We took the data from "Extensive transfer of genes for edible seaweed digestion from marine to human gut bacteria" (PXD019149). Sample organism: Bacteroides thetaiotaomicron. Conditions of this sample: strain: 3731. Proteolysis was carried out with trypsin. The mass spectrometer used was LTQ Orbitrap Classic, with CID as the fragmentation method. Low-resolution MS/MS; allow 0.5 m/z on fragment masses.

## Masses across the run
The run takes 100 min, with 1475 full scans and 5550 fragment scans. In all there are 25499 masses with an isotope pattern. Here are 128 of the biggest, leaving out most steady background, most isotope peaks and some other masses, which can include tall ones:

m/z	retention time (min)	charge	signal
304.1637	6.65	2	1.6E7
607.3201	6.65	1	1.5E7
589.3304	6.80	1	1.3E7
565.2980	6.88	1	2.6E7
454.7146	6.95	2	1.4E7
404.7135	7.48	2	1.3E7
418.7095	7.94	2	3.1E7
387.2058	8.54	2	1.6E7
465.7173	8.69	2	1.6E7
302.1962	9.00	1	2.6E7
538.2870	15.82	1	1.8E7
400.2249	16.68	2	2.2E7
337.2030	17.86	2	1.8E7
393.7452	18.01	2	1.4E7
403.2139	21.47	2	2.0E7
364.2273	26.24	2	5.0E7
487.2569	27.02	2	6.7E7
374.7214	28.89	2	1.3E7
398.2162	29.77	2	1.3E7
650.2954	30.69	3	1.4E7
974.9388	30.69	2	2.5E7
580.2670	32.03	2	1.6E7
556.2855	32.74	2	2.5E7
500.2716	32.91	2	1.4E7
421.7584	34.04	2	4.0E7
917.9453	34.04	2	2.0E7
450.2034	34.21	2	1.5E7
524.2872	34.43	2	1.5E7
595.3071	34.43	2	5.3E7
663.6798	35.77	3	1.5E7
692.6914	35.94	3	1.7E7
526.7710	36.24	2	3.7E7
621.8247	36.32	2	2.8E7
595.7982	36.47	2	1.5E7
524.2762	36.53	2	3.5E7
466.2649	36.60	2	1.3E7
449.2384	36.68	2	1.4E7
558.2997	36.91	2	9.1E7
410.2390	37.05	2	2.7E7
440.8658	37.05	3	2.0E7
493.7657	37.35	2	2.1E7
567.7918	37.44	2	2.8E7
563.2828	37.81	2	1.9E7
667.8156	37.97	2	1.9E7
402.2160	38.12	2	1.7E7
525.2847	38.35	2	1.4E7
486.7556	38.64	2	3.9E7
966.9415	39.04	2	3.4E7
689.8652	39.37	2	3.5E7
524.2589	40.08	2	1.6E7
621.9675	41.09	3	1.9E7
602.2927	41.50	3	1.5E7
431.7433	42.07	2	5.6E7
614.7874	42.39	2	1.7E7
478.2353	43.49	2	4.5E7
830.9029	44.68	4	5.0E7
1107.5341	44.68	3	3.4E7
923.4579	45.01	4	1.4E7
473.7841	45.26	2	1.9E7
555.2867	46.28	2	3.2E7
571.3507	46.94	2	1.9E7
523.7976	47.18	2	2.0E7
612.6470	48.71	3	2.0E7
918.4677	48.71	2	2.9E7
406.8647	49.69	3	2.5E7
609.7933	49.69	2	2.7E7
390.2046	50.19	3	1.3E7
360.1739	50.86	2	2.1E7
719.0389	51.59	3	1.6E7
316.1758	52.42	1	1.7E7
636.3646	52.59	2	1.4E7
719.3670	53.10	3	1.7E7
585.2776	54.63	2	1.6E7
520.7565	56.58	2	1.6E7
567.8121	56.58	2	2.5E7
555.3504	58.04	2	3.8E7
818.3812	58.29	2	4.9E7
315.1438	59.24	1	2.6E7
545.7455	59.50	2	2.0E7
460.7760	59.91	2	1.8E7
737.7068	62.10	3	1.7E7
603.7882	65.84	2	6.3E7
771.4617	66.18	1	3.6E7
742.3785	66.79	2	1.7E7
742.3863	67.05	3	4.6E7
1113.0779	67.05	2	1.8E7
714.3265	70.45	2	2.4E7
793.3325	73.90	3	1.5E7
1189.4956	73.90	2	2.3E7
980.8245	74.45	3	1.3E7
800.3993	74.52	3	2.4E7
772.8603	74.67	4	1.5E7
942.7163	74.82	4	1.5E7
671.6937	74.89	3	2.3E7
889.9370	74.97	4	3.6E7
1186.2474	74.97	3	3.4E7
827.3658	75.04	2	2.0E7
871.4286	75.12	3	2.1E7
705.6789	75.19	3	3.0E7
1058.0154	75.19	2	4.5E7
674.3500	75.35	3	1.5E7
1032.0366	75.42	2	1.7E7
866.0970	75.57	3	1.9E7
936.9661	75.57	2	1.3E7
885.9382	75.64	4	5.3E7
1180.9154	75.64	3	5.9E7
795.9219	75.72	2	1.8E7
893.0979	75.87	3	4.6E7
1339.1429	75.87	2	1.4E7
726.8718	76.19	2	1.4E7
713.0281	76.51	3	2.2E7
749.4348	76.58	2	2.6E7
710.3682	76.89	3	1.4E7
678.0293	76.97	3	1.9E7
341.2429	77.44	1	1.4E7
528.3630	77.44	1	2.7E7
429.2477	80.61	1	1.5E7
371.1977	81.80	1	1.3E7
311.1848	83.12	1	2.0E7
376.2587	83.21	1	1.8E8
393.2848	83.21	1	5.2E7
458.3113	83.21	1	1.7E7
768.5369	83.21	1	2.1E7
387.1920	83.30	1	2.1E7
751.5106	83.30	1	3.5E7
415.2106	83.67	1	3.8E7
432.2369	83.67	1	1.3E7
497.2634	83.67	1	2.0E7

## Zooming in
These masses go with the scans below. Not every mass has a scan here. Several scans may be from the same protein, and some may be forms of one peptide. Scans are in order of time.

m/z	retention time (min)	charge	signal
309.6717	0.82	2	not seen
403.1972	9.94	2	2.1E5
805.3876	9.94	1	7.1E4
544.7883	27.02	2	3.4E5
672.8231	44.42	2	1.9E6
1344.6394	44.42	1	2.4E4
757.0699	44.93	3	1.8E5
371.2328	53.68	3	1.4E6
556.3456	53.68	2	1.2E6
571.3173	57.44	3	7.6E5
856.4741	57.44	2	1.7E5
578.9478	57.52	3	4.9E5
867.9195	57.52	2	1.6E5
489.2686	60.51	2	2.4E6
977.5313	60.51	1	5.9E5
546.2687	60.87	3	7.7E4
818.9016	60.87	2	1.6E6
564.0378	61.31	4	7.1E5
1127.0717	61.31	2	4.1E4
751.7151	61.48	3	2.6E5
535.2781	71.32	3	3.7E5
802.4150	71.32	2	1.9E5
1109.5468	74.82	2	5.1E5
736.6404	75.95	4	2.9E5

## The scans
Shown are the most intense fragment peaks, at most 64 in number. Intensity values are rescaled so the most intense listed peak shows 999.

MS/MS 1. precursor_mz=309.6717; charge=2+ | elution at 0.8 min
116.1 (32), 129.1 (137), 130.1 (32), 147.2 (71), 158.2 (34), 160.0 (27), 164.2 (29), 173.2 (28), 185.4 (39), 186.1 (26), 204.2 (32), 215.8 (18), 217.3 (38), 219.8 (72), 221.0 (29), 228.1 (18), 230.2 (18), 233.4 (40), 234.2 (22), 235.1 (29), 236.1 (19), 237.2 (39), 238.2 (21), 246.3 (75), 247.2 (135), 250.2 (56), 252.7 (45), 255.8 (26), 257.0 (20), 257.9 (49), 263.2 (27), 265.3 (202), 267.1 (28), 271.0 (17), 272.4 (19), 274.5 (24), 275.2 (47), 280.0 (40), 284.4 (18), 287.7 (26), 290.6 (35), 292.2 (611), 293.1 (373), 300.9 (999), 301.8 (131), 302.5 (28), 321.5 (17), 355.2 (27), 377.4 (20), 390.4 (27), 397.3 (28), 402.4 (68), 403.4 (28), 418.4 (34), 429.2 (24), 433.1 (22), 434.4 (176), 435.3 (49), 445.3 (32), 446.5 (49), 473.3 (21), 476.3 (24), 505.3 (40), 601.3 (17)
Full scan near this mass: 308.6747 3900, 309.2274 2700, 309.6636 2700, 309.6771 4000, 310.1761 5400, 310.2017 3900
Peak annotations: none
Matches: unassigned

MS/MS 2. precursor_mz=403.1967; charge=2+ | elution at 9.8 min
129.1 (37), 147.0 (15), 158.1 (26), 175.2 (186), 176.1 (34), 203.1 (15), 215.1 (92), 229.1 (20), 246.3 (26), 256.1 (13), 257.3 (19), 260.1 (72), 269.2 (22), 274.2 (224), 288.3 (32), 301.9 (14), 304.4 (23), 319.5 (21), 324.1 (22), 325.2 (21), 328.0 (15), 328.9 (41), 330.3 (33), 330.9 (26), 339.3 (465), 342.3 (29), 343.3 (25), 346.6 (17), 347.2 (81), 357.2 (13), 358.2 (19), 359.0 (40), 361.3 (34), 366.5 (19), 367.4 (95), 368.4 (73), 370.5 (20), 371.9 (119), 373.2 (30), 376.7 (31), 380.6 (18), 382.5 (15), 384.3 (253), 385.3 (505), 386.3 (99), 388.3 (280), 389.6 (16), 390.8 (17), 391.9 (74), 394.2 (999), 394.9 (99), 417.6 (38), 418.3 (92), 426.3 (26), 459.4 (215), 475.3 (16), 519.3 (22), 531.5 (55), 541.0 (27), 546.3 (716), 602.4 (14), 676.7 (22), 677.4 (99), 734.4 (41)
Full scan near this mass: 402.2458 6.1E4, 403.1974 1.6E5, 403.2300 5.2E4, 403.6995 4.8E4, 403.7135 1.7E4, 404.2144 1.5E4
Peak annotations: 388.3 (y4), 459.4 (y5 +A), 546.3 (y6 +S), 677.4 (y7 +M), 339.3 (y7²⁺), 734.4 (y8 +G), 129.1 (b2 +AG), 260.1 (b3 +M), 347.2 (b4 +S), 418.3 (b5 +A), 394.2 (p-H2O²⁺)
Matches:
#1 AGMSAPSGK: high

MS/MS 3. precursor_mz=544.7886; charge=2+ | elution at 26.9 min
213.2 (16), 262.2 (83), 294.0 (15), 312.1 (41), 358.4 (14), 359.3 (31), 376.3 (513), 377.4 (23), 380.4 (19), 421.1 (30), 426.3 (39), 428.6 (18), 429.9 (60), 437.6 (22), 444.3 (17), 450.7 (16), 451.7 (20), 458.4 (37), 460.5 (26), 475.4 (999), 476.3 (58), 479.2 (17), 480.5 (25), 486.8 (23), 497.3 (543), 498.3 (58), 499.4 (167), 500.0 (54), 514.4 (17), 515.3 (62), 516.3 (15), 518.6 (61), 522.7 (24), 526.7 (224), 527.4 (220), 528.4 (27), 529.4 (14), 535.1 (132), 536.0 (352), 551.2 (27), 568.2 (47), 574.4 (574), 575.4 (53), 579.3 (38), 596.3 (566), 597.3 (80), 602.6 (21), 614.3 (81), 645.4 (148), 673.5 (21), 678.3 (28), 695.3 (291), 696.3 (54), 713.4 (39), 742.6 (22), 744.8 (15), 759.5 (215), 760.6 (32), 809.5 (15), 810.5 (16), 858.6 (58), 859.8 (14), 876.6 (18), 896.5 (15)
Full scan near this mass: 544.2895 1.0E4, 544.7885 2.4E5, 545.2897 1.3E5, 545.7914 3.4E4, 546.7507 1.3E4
Peak annotations: 262.2 (y2 +SR), 376.3 (y3 +N), 475.4 (y4 +V), 574.4 (y5 +V), 645.4 (y6 +A), 759.5 (y7 +N), 858.6 (y8 +V), 429.9 (y8²⁺), 480.5 (y9²⁺ +T), 515.3 (b5), 614.3 (b6 +V), 713.4 (b7 +V), 359.3 (y3-NH3), 458.4 (y4-NH3), 742.6 (y7-NH3), 426.3 (b4-H2O), 497.3 (b5-H2O), 536.0 (p-H2O²⁺), 377.4 (y3 M+1), 476.3 (y4 M+1), 516.3 (b5 M+1), 575.4 (y5 M+1), 760.6 (y7 M+1), 859.8 (y8 M+1)
Matches:
#1 ETVNAVVNSR: high

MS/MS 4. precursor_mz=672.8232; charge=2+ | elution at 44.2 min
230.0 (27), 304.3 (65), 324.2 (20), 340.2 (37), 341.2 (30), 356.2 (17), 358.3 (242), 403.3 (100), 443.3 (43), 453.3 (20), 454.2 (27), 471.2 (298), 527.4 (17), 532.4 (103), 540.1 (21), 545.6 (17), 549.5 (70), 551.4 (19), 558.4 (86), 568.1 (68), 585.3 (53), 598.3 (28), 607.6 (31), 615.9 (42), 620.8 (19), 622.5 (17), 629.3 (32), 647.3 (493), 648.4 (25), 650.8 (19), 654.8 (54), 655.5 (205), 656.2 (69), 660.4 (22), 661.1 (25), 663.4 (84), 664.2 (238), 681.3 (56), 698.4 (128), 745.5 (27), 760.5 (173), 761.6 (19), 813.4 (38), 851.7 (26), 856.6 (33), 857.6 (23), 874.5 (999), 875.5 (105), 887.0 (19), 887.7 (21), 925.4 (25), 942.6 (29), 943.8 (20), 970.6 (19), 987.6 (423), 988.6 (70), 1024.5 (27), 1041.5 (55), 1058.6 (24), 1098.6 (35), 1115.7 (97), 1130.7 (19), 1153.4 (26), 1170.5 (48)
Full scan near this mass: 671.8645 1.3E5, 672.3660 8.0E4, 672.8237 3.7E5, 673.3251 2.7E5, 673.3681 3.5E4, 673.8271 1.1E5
Peak annotations: 304.3 (y2 +ER), 403.3 (y3 +V), 532.4 (y4 +E), 647.3 (y5 +D), 760.5 (y6 +L), 874.5 (y7 +N), 987.6 (y8 +I), 1115.7 (y9 +Q), 558.4 (y9²⁺), 615.9 (y10²⁺ +D), 358.3 (b3 +NDQ), 471.2 (b4 +I), 585.3 (b5 +N), 698.4 (b6 +L), 813.4 (b7 +D), 942.6 (b8 +E), 1041.5 (b9 +V), 1170.5 (b10 +E), 629.3 (y5-H2O), 856.6 (y7-H2O), 970.6 (y8-NH3), 1098.6 (y9-NH3), 340.2 (b3-H2O), 453.3 (b4-H2O), 454.2 (b4-NH3), 681.3 (b6-NH3), 925.4 (b8-NH3), 1024.5 (b9-NH3), 443.3 (a4), 664.2 (p-H2O²⁺), 648.4 (y5 M+1), 761.6 (y6 M+1), 857.6 (y7-H2O M+1), 875.5 (y7 M+1), 988.6 (y8 M+1)
Matches:
#1 NDQINLDEVER: high

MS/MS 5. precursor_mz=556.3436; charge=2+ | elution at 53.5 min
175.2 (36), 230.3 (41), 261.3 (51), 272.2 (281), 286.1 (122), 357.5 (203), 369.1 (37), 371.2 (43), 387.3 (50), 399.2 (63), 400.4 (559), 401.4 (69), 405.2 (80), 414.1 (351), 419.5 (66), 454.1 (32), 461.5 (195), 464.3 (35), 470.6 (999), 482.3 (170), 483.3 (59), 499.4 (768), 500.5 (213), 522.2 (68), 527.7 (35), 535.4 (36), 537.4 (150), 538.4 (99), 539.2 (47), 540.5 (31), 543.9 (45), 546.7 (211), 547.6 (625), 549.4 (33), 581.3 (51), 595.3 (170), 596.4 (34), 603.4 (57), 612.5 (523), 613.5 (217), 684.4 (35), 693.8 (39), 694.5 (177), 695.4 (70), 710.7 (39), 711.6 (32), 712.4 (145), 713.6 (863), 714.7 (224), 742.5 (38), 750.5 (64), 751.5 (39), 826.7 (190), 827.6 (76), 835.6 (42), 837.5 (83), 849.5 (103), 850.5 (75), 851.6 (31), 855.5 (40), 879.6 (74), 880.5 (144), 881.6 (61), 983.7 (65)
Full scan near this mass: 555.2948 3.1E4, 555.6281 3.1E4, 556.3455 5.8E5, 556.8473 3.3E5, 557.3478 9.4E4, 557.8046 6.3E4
Peak annotations: 175.2 (y1 +R), 272.2 (y2 +P), 400.4 (y3 +K), 499.4 (y4 +V), 612.5 (y5 +L), 713.6 (y6 +T), 357.5 (y6²⁺), 826.7 (y7 +L), 414.1 (y7²⁺), 470.6 (y8²⁺ +I), 286.1 (b3 +GDI), 712.4 (b7), 461.5 (y8-H2O²⁺), 482.3 (b5-H2O), 595.3 (b6-H2O), 694.5 (b7-H2O), 371.2 (a4), 547.6 (p-H2O²⁺), 401.4 (y3 M+1), 483.3 (b5-H2O M+1), 596.4 (b6-H2O M+1), 695.4 (b7-H2O M+1), 714.7 (y6 M+1), 827.6 (y7 M+1)
Matches:
#1 GDILTLVKPR: high

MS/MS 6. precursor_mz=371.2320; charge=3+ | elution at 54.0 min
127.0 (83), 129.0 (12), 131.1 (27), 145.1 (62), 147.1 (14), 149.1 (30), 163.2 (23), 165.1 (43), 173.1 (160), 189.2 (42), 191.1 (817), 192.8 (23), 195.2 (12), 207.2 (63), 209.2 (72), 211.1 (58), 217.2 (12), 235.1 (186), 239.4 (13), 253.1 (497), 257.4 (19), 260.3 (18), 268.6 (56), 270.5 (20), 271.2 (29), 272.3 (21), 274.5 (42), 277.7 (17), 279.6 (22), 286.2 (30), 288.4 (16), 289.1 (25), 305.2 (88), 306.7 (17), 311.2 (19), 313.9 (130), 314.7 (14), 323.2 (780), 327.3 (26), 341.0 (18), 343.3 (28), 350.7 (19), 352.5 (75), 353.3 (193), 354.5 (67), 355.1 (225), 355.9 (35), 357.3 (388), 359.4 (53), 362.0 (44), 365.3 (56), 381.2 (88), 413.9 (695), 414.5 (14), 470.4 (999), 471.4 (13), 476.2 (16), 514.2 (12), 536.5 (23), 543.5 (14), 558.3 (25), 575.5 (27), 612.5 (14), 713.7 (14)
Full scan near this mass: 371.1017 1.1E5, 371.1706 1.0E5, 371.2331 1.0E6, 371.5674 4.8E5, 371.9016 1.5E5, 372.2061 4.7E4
Same neutral mass as scan 5, at another charge and at about the same time. The peaks in common include scan 5's b3, y6²⁺, y7²⁺ and y8²⁺.
Peak annotations: 357.3 (y6²⁺), 413.9 (y7²⁺ +L), 470.4 (y8²⁺ +I), 313.9 (y8³⁺), 173.1 (b2 +GD), 286.2 (b3 +I), 381.2 (b4-H2O), 145.1 (a2)
Matches:
#1 GDILTLVKPR: fairly high

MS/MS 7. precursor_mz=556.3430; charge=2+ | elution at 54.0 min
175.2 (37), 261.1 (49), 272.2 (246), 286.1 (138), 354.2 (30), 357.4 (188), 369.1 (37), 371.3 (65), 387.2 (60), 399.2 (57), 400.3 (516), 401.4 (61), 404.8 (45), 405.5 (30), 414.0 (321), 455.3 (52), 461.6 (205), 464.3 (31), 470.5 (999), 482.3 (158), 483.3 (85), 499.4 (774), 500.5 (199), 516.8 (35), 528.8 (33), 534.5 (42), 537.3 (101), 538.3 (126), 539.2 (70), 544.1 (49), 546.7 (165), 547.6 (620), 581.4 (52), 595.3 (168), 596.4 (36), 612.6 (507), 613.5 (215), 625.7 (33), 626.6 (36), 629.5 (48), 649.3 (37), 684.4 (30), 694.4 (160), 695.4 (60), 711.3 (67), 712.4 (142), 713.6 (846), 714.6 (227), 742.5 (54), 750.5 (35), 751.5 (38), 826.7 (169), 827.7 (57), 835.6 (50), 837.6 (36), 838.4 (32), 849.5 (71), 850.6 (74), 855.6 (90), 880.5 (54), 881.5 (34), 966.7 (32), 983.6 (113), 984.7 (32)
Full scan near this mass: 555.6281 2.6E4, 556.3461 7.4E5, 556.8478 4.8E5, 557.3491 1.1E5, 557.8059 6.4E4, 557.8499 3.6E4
Same precursor as scan 5 and at about the same time. The peaks in common include that scan's y3, y4, y5, y6, y6²⁺, y7, y7²⁺ and y8²⁺.
Peak annotations: 175.2 (y1 +R), 272.2 (y2 +P), 400.3 (y3 +K), 499.4 (y4 +V), 612.6 (y5 +L), 713.6 (y6 +T), 357.4 (y6²⁺), 826.7 (y7 +L), 414.0 (y7²⁺), 470.5 (y8²⁺ +I), 286.1 (b3 +GDI), 399.2 (b4 +L), 613.5 (b6 +TL), 712.4 (b7 +V), 461.6 (y8-H2O²⁺), 482.3 (b5-H2O), 694.4 (b7-H2O), 371.3 (a4), 547.6 (p-H2O²⁺), 401.4 (y3 M+1), 500.5 (y4 M+1), 695.4 (b7-H2O M+1), 714.6 (y6 M+1), 827.7 (y7 M+1)
Matches:
#1 GDILTLVKPR: high

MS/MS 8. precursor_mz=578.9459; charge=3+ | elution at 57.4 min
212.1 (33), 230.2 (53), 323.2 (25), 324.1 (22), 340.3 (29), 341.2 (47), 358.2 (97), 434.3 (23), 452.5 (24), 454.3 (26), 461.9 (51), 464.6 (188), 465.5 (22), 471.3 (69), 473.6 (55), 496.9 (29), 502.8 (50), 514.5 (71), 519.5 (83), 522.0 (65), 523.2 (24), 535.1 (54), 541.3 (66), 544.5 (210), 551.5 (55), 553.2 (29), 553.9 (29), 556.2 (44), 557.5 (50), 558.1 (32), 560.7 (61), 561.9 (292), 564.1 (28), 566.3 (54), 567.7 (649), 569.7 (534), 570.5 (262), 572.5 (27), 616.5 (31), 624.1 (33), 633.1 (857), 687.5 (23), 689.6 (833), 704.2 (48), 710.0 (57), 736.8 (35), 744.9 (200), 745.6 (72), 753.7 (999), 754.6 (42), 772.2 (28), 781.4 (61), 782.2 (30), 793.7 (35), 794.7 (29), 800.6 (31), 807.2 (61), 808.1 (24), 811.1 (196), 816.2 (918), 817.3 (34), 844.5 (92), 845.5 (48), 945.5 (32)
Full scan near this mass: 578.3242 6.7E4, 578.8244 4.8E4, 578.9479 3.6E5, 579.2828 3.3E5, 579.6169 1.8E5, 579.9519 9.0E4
Relative to scan 4, this peptide measures about 390.18 Da heavier. Shared peaks include that scan's b3 and b4. Shifted by that mass, divided by the ion's charge: that scan's y9²⁺ to 753.7 (y12²⁺ here), y10²⁺ to 811.1 (y13²⁺ here).
Peak annotations: 461.9 (y7²⁺), 519.5 (y8²⁺ +D), 633.1 (y10²⁺ +NL), 689.6 (y11²⁺ +I), 753.7 (y12²⁺ +Q), 811.1 (y13²⁺ +D), 230.2 (b2 +ND), 358.2 (b3 +Q), 471.3 (b4 +I), 212.1 (b2-H2O)
Matches:
#1 NDQINLDEVERFDK: high

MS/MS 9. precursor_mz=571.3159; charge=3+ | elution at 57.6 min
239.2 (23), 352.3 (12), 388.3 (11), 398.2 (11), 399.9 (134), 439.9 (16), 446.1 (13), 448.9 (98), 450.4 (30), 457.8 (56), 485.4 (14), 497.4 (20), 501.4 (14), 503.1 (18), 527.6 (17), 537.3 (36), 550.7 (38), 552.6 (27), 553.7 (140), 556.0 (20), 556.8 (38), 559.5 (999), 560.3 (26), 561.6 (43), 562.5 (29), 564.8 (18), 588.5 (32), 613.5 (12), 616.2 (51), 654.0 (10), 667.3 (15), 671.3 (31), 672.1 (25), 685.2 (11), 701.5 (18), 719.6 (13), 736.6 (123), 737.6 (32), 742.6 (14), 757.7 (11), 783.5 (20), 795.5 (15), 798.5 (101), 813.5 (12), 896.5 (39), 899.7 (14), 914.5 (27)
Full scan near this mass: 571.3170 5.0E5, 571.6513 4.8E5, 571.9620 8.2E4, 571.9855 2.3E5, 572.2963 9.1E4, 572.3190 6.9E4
Peak annotations: 588.5 (y5), 798.5 (y7 +PI), 399.9 (y7²⁺), 450.4 (y8²⁺ +T), 914.5 (b8), 457.8 (b8²⁺), 896.5 (b8-H2O), 448.9 (b8-H2O²⁺), 553.7 (b10-H2O²⁺)
Matches:
#1 EVYHGVQTPISILQK: high

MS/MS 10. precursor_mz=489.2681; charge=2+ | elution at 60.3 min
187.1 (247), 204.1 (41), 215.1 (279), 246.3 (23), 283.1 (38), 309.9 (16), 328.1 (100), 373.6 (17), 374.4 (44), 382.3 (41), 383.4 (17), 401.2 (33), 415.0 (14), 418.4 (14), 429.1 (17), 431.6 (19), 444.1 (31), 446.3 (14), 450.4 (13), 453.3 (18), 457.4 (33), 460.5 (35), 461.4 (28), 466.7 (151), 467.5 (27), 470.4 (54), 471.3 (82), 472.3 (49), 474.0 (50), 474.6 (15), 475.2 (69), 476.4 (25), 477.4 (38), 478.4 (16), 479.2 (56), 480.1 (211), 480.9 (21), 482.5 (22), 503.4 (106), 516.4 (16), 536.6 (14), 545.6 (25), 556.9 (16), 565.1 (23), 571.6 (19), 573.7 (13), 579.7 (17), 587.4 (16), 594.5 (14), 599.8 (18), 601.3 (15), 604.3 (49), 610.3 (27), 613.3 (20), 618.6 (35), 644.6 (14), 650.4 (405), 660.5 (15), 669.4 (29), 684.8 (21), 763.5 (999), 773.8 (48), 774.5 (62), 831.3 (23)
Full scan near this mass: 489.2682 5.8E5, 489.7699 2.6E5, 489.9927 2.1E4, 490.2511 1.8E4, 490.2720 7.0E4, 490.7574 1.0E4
Peak annotations: 204.1 (y2 +GK), 503.4 (y5 +EGL), 650.4 (y6 +F), 763.5 (y7 +L), 382.3 (y7²⁺), 215.1 (b2 +DV), 328.1 (b3 +L), 475.2 (b4 +F), 604.3 (b5 +E), 774.5 (b7 +GL), 831.3 (b8 +G), 457.4 (b4-H2O), 187.1 (a2 or y2-NH3), 480.1 (p-H2O²⁺), 476.4 (b4 M+1)
Matches:
#1 DVLFEGLGK: high

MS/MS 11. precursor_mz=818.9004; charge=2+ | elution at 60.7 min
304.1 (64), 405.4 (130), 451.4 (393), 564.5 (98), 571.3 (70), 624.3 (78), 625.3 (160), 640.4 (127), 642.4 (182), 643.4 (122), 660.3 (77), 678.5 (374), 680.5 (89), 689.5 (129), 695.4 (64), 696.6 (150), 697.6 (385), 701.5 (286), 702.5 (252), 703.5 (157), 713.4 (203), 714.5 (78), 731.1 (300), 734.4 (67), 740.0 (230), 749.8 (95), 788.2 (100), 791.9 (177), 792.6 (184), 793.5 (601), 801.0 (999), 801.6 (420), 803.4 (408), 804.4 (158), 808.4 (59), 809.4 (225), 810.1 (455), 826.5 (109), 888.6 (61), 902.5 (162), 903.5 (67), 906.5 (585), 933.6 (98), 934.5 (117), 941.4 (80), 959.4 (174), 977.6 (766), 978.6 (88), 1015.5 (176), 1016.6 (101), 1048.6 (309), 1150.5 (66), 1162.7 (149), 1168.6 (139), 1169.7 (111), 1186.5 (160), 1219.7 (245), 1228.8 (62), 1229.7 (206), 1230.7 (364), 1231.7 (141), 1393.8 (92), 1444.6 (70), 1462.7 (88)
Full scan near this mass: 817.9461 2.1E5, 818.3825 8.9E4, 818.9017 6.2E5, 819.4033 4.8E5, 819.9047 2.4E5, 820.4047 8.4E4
Peak annotations: 304.1 (y2 +ER), 451.4 (y3 +F), 564.5 (y4 +I), 678.5 (y5 +N), 793.5 (y6 +D), 906.5 (y7 +L), 977.6 (y8 +A), 1048.6 (y9 +A), 1162.7 (y10 +N), 1219.7 (y11 +G), 689.5 (y13²⁺ +GT), 740.0 (y14²⁺ +T), 959.4 (b11), 1186.5 (b13 +NI), 1462.7 (b15 +FE), 888.6 (y7-H2O), 680.5 (y13-H2O²⁺), 571.3 (b7-H2O), 642.4 (b8-H2O), 713.4 (b9-H2O), 826.5 (b10-H2O), 941.4 (b11-H2O), 1168.6 (b13-H2O), 1444.6 (b15-H2O), 731.1 (y14-H2O²⁺ or b9), 810.1 (p-H2O²⁺), 978.6 (y8 M+1), 1169.7 (b13-H2O M+1)
Matches:
#1 GTTGTGNAALDNIFER: high

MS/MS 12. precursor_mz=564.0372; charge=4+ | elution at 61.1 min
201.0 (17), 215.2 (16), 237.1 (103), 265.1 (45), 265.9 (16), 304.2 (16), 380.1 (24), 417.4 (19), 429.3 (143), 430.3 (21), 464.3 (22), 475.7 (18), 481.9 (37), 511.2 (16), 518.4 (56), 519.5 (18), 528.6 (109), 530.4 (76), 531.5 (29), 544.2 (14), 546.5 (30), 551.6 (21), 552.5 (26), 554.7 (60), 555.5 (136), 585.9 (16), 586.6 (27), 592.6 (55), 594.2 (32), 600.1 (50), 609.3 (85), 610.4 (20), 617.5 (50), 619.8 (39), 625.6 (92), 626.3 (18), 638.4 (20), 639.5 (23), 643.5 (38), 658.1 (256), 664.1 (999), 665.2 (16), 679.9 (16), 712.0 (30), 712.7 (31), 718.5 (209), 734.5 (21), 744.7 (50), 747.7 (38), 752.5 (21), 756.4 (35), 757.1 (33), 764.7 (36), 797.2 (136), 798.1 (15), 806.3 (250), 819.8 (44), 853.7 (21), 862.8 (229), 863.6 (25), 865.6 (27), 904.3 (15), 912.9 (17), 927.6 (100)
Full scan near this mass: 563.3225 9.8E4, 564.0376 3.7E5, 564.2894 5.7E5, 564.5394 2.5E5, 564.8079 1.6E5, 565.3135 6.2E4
Peak annotations: 429.3 (y4), 530.4 (y5 +T), 643.5 (y6 +L), 528.6 (y10²⁺), 734.5 (y13²⁺ +QFH), 819.8 (y15²⁺ +GI), 625.6 (y17³⁺ +VH), 664.1 (y18³⁺ +D), 718.5 (y19³⁺ +Y), 265.1 (b2 +TY), 380.1 (b3 +D), 600.1 (b10²⁺), 756.4 (b13²⁺ +PES), 806.3 (b14²⁺ +V), 862.8 (b15²⁺ +L), 609.3 (b16³⁺ +T), 797.2 (b14-H2O²⁺), 237.1 (a2), 430.3 (y4 M+1)
Matches:
#1 TYDVHGIQFHPESVLTPQGK: high

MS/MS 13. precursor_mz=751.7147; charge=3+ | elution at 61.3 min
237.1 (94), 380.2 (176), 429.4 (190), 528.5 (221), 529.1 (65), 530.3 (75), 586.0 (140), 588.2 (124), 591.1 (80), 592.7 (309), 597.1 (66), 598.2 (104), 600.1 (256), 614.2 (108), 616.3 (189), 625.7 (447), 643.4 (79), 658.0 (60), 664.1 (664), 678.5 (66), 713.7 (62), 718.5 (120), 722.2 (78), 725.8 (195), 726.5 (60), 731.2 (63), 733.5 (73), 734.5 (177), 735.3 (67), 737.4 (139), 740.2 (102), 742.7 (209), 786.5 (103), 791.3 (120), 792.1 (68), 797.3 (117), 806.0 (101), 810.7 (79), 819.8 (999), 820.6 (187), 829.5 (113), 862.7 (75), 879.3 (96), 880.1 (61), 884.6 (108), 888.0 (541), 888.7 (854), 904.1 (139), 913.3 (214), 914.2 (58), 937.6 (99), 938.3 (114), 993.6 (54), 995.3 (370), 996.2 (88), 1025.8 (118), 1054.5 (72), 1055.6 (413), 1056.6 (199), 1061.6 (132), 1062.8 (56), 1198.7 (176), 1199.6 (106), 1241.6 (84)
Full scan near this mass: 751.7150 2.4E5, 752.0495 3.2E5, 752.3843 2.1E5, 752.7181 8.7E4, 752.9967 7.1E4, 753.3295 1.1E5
The same neutral mass as scan 12, in a different charge state and at about the same time. Recurring here: scan 12's y5, y6, y10²⁺, y13²⁺, y15²⁺, y17³⁺, y18³⁺ and y19³⁺.
Peak annotations: 429.4 (y4), 530.3 (y5 +T), 643.4 (y6 +L), 829.5 (y8 +SV), 1055.6 (y10 +PE), 528.5 (y10²⁺), 597.1 (y11²⁺ +H), 734.5 (y13²⁺ +QF), 791.3 (y14²⁺ +I), 819.8 (y15²⁺ +G), 888.0 (y16²⁺ +H), 592.7 (y16³⁺), 937.6 (y17²⁺ +V), 625.7 (y17³⁺), 995.3 (y18²⁺ +D), 664.1 (y18³⁺), 718.5 (y19³⁺ +Y), 380.2 (b3 +TYD), 616.3 (b5 +VH), 786.5 (b7 +GI), 1061.6 (b9 +QF), 1198.7 (b10 +H), 600.1 (b10²⁺), 806.0 (b14²⁺), 862.7 (b15²⁺ +L), 913.3 (b16²⁺ +T), 1025.8 (b18²⁺ +PQ), 879.3 (y16-H2O²⁺), 904.1 (b16-H2O²⁺), 237.1 (a2), 1056.6 (y10 M+1), 1199.6 (b10 M+1)
Matches:
#1 TYDVHGIQFHPESVLTPQGK: high

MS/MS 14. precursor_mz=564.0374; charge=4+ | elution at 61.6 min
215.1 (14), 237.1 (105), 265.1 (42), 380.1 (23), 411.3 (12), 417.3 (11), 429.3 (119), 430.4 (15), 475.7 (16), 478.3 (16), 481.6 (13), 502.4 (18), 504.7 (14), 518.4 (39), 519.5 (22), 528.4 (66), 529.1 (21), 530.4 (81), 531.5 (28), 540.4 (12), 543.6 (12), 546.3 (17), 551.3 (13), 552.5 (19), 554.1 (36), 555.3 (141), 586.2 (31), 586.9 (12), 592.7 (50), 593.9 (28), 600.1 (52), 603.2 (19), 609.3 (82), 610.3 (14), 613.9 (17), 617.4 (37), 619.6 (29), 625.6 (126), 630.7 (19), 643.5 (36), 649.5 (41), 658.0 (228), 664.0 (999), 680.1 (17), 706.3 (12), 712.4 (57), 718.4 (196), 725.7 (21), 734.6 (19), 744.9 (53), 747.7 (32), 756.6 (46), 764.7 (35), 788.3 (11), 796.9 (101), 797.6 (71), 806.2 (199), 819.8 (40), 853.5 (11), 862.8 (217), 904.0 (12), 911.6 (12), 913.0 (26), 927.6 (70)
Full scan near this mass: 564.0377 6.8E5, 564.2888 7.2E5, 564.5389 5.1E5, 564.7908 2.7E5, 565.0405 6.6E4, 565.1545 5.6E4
Same precursor as scan 12 and at about the same time. Shared peaks include scan 12's b16³⁺, y4, y5, y6, y10²⁺, y15²⁺, y18³⁺ and y19³⁺.
Peak annotations: 429.3 (y4), 530.4 (y5 +T), 643.5 (y6 +L), 528.4 (y10²⁺), 819.8 (y15²⁺), 664.0 (y18³⁺ +DVH), 718.4 (y19³⁺ +Y), 265.1 (b2 +TY), 380.1 (b3 +D), 600.1 (b10²⁺), 756.6 (b13²⁺ +PES), 806.2 (b14²⁺ +V), 862.8 (b15²⁺ +L), 913.0 (b16²⁺ +T), 609.3 (b16³⁺), 796.9 (b14-H2O²⁺), 237.1 (a2), 625.6 (y17³⁺ or y6-H2O), 430.4 (y4 M+1)
Matches:
#1 TYDVHGIQFHPESVLTPQGK: high

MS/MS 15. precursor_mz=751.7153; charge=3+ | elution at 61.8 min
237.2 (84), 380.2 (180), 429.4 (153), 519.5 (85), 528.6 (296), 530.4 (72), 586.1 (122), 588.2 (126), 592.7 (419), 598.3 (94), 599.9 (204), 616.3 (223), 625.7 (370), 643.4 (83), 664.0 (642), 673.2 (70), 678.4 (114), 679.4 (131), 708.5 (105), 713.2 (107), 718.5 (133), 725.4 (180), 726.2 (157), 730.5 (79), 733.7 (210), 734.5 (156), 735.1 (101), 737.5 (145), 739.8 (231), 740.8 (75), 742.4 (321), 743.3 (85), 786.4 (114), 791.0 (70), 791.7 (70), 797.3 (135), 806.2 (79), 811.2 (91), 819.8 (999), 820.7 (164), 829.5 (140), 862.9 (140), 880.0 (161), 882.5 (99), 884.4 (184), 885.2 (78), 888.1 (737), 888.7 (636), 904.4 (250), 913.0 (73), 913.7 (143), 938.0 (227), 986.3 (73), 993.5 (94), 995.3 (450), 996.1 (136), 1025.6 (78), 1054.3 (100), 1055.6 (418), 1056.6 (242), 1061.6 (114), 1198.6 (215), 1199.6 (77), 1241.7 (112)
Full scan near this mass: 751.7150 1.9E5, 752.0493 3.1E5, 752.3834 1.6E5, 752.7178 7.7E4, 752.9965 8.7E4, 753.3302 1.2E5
The same precursor as scan 13. The peaks in common include that scan's y14²⁺, y15²⁺, y16²⁺, y16³⁺, y17²⁺, y17³⁺, y18²⁺ and y18³⁺.
Peak annotations: 530.4 (y5), 643.4 (y6 +L), 742.4 (y7 +V), 829.5 (y8 +S), 1055.6 (y10 +PE), 528.6 (y10²⁺), 791.0 (y14²⁺), 819.8 (y15²⁺ +G), 888.1 (y16²⁺ +H), 592.7 (y16³⁺), 938.0 (y17²⁺ +V), 625.7 (y17³⁺), 995.3 (y18²⁺ +D), 664.0 (y18³⁺), 380.2 (b3 +TYD), 616.3 (b5 +VH), 673.2 (b6 +G), 786.4 (b7 +I), 1061.6 (b9 +QF), 1198.6 (b10 +H), 599.9 (b10²⁺), 713.2 (b12²⁺ +PE), 806.2 (b14²⁺ +SV), 913.0 (b16²⁺ +LT), 1025.6 (b18²⁺ +PQ), 1054.3 (b19²⁺ +G), 598.3 (b5-H2O), 237.2 (a2), 725.4 (y7-NH3 or y13-H2O²⁺), 743.3 (y7 M+1), 1056.6 (y10 M+1), 1199.6 (b10 M+1)
Matches:
#1 TYDVHGIQFHPESVLTPQGK: high

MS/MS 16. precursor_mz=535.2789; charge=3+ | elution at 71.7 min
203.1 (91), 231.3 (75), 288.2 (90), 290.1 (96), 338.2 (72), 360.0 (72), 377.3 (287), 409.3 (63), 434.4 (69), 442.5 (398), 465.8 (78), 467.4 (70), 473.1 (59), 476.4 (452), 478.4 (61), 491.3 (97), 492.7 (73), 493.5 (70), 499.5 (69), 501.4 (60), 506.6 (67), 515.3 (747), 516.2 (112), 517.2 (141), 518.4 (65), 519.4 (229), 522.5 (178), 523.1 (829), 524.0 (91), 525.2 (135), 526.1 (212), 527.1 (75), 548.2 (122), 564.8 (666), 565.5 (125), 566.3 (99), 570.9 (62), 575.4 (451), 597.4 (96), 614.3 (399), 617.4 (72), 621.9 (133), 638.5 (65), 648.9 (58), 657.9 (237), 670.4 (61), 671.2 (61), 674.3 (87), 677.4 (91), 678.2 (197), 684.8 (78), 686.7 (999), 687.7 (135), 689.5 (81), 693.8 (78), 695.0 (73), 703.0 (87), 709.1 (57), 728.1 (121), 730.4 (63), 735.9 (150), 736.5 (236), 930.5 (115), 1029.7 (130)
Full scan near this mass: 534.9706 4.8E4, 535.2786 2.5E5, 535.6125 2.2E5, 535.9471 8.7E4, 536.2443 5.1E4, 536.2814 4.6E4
Peak annotations: 290.1 (y2 +DR), 377.3 (y3 +S), 476.4 (y4 +V), 575.4 (y5 +V), 288.2 (y5²⁺), 674.3 (y6 +V), 617.4 (y10²⁺), 930.5 (b7), 465.8 (b7²⁺), 1029.7 (b8 +V), 515.3 (b8²⁺), 564.8 (b9²⁺ +V), 614.3 (b10²⁺ +V), 657.9 (b11²⁺ +S), 686.7 (y11-H2O²⁺), 648.9 (b11-H2O²⁺)
Matches:
#1 DVRPWEFVVVSDR: fairly high

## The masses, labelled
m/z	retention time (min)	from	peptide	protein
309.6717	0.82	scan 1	unknown	-
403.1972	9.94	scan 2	AGMSAPSGK	Nitroreductase family protein (A0A6I0NUY0)
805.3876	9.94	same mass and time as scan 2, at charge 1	AGMSAPSGK	Nitroreductase family protein (A0A6I0NUY0)
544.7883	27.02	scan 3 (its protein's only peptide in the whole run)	ETVNAVVNSR	Cyclic nucleotide-binding domain (A0A174Q5L3) (rests on one peptide)
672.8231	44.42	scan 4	NDQINLDEVER	trpG
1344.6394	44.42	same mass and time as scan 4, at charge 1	NDQINLDEVER	trpG
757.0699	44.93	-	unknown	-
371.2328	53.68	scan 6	GDILTLVKPR	Lamin tail domain-containing protein (A0A0N7I9S4)
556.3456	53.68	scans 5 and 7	GDILTLVKPR	Lamin tail domain-containing protein (A0A0N7I9S4)
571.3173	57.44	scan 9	EVYHGVQTPISILQK	trpG
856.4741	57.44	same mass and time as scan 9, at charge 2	EVYHGVQTPISILQK	trpG
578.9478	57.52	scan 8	NDQINLDEVERFDK	trpG
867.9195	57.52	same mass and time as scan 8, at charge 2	NDQINLDEVERFDK	trpG
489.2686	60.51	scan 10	DVLFEGLGK	trpG
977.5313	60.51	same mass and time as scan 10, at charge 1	DVLFEGLGK	trpG
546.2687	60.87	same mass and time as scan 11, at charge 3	GTTGTGNAALDNIFER	Nitroreductase family protein (A0A6I0NUY0)
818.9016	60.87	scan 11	GTTGTGNAALDNIFER	Nitroreductase family protein (A0A6I0NUY0)
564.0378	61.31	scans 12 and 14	TYDVHGIQFHPESVLTPQGK	trpG
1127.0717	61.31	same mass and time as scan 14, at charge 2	TYDVHGIQFHPESVLTPQGK	trpG
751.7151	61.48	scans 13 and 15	TYDVHGIQFHPESVLTPQGK	trpG
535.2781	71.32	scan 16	DVRPWEFVVVSDR	Nitroreductase family protein (A0A6I0NUY0)
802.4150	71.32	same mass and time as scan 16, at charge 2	DVRPWEFVVVSDR	Nitroreductase family protein (A0A6I0NUY0)
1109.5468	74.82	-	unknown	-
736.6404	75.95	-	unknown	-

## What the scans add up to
- Scans 2, 11 and 16: 3 peptides of Nitroreductase family protein (GAO51_04185, A0A6I0NUY0). These scans cover residues 28-43 and 65-86 of its 199 residues.
- Scans 4, 8, 9, 10, 12, 13, 14 and 15: 5 peptides of Aminodeoxychorismate/anthranilate synthase component II (trpG, A0A0P0ETU7). These scans cover residues 33-46, 98-121 and 160-179 of its 188 residues.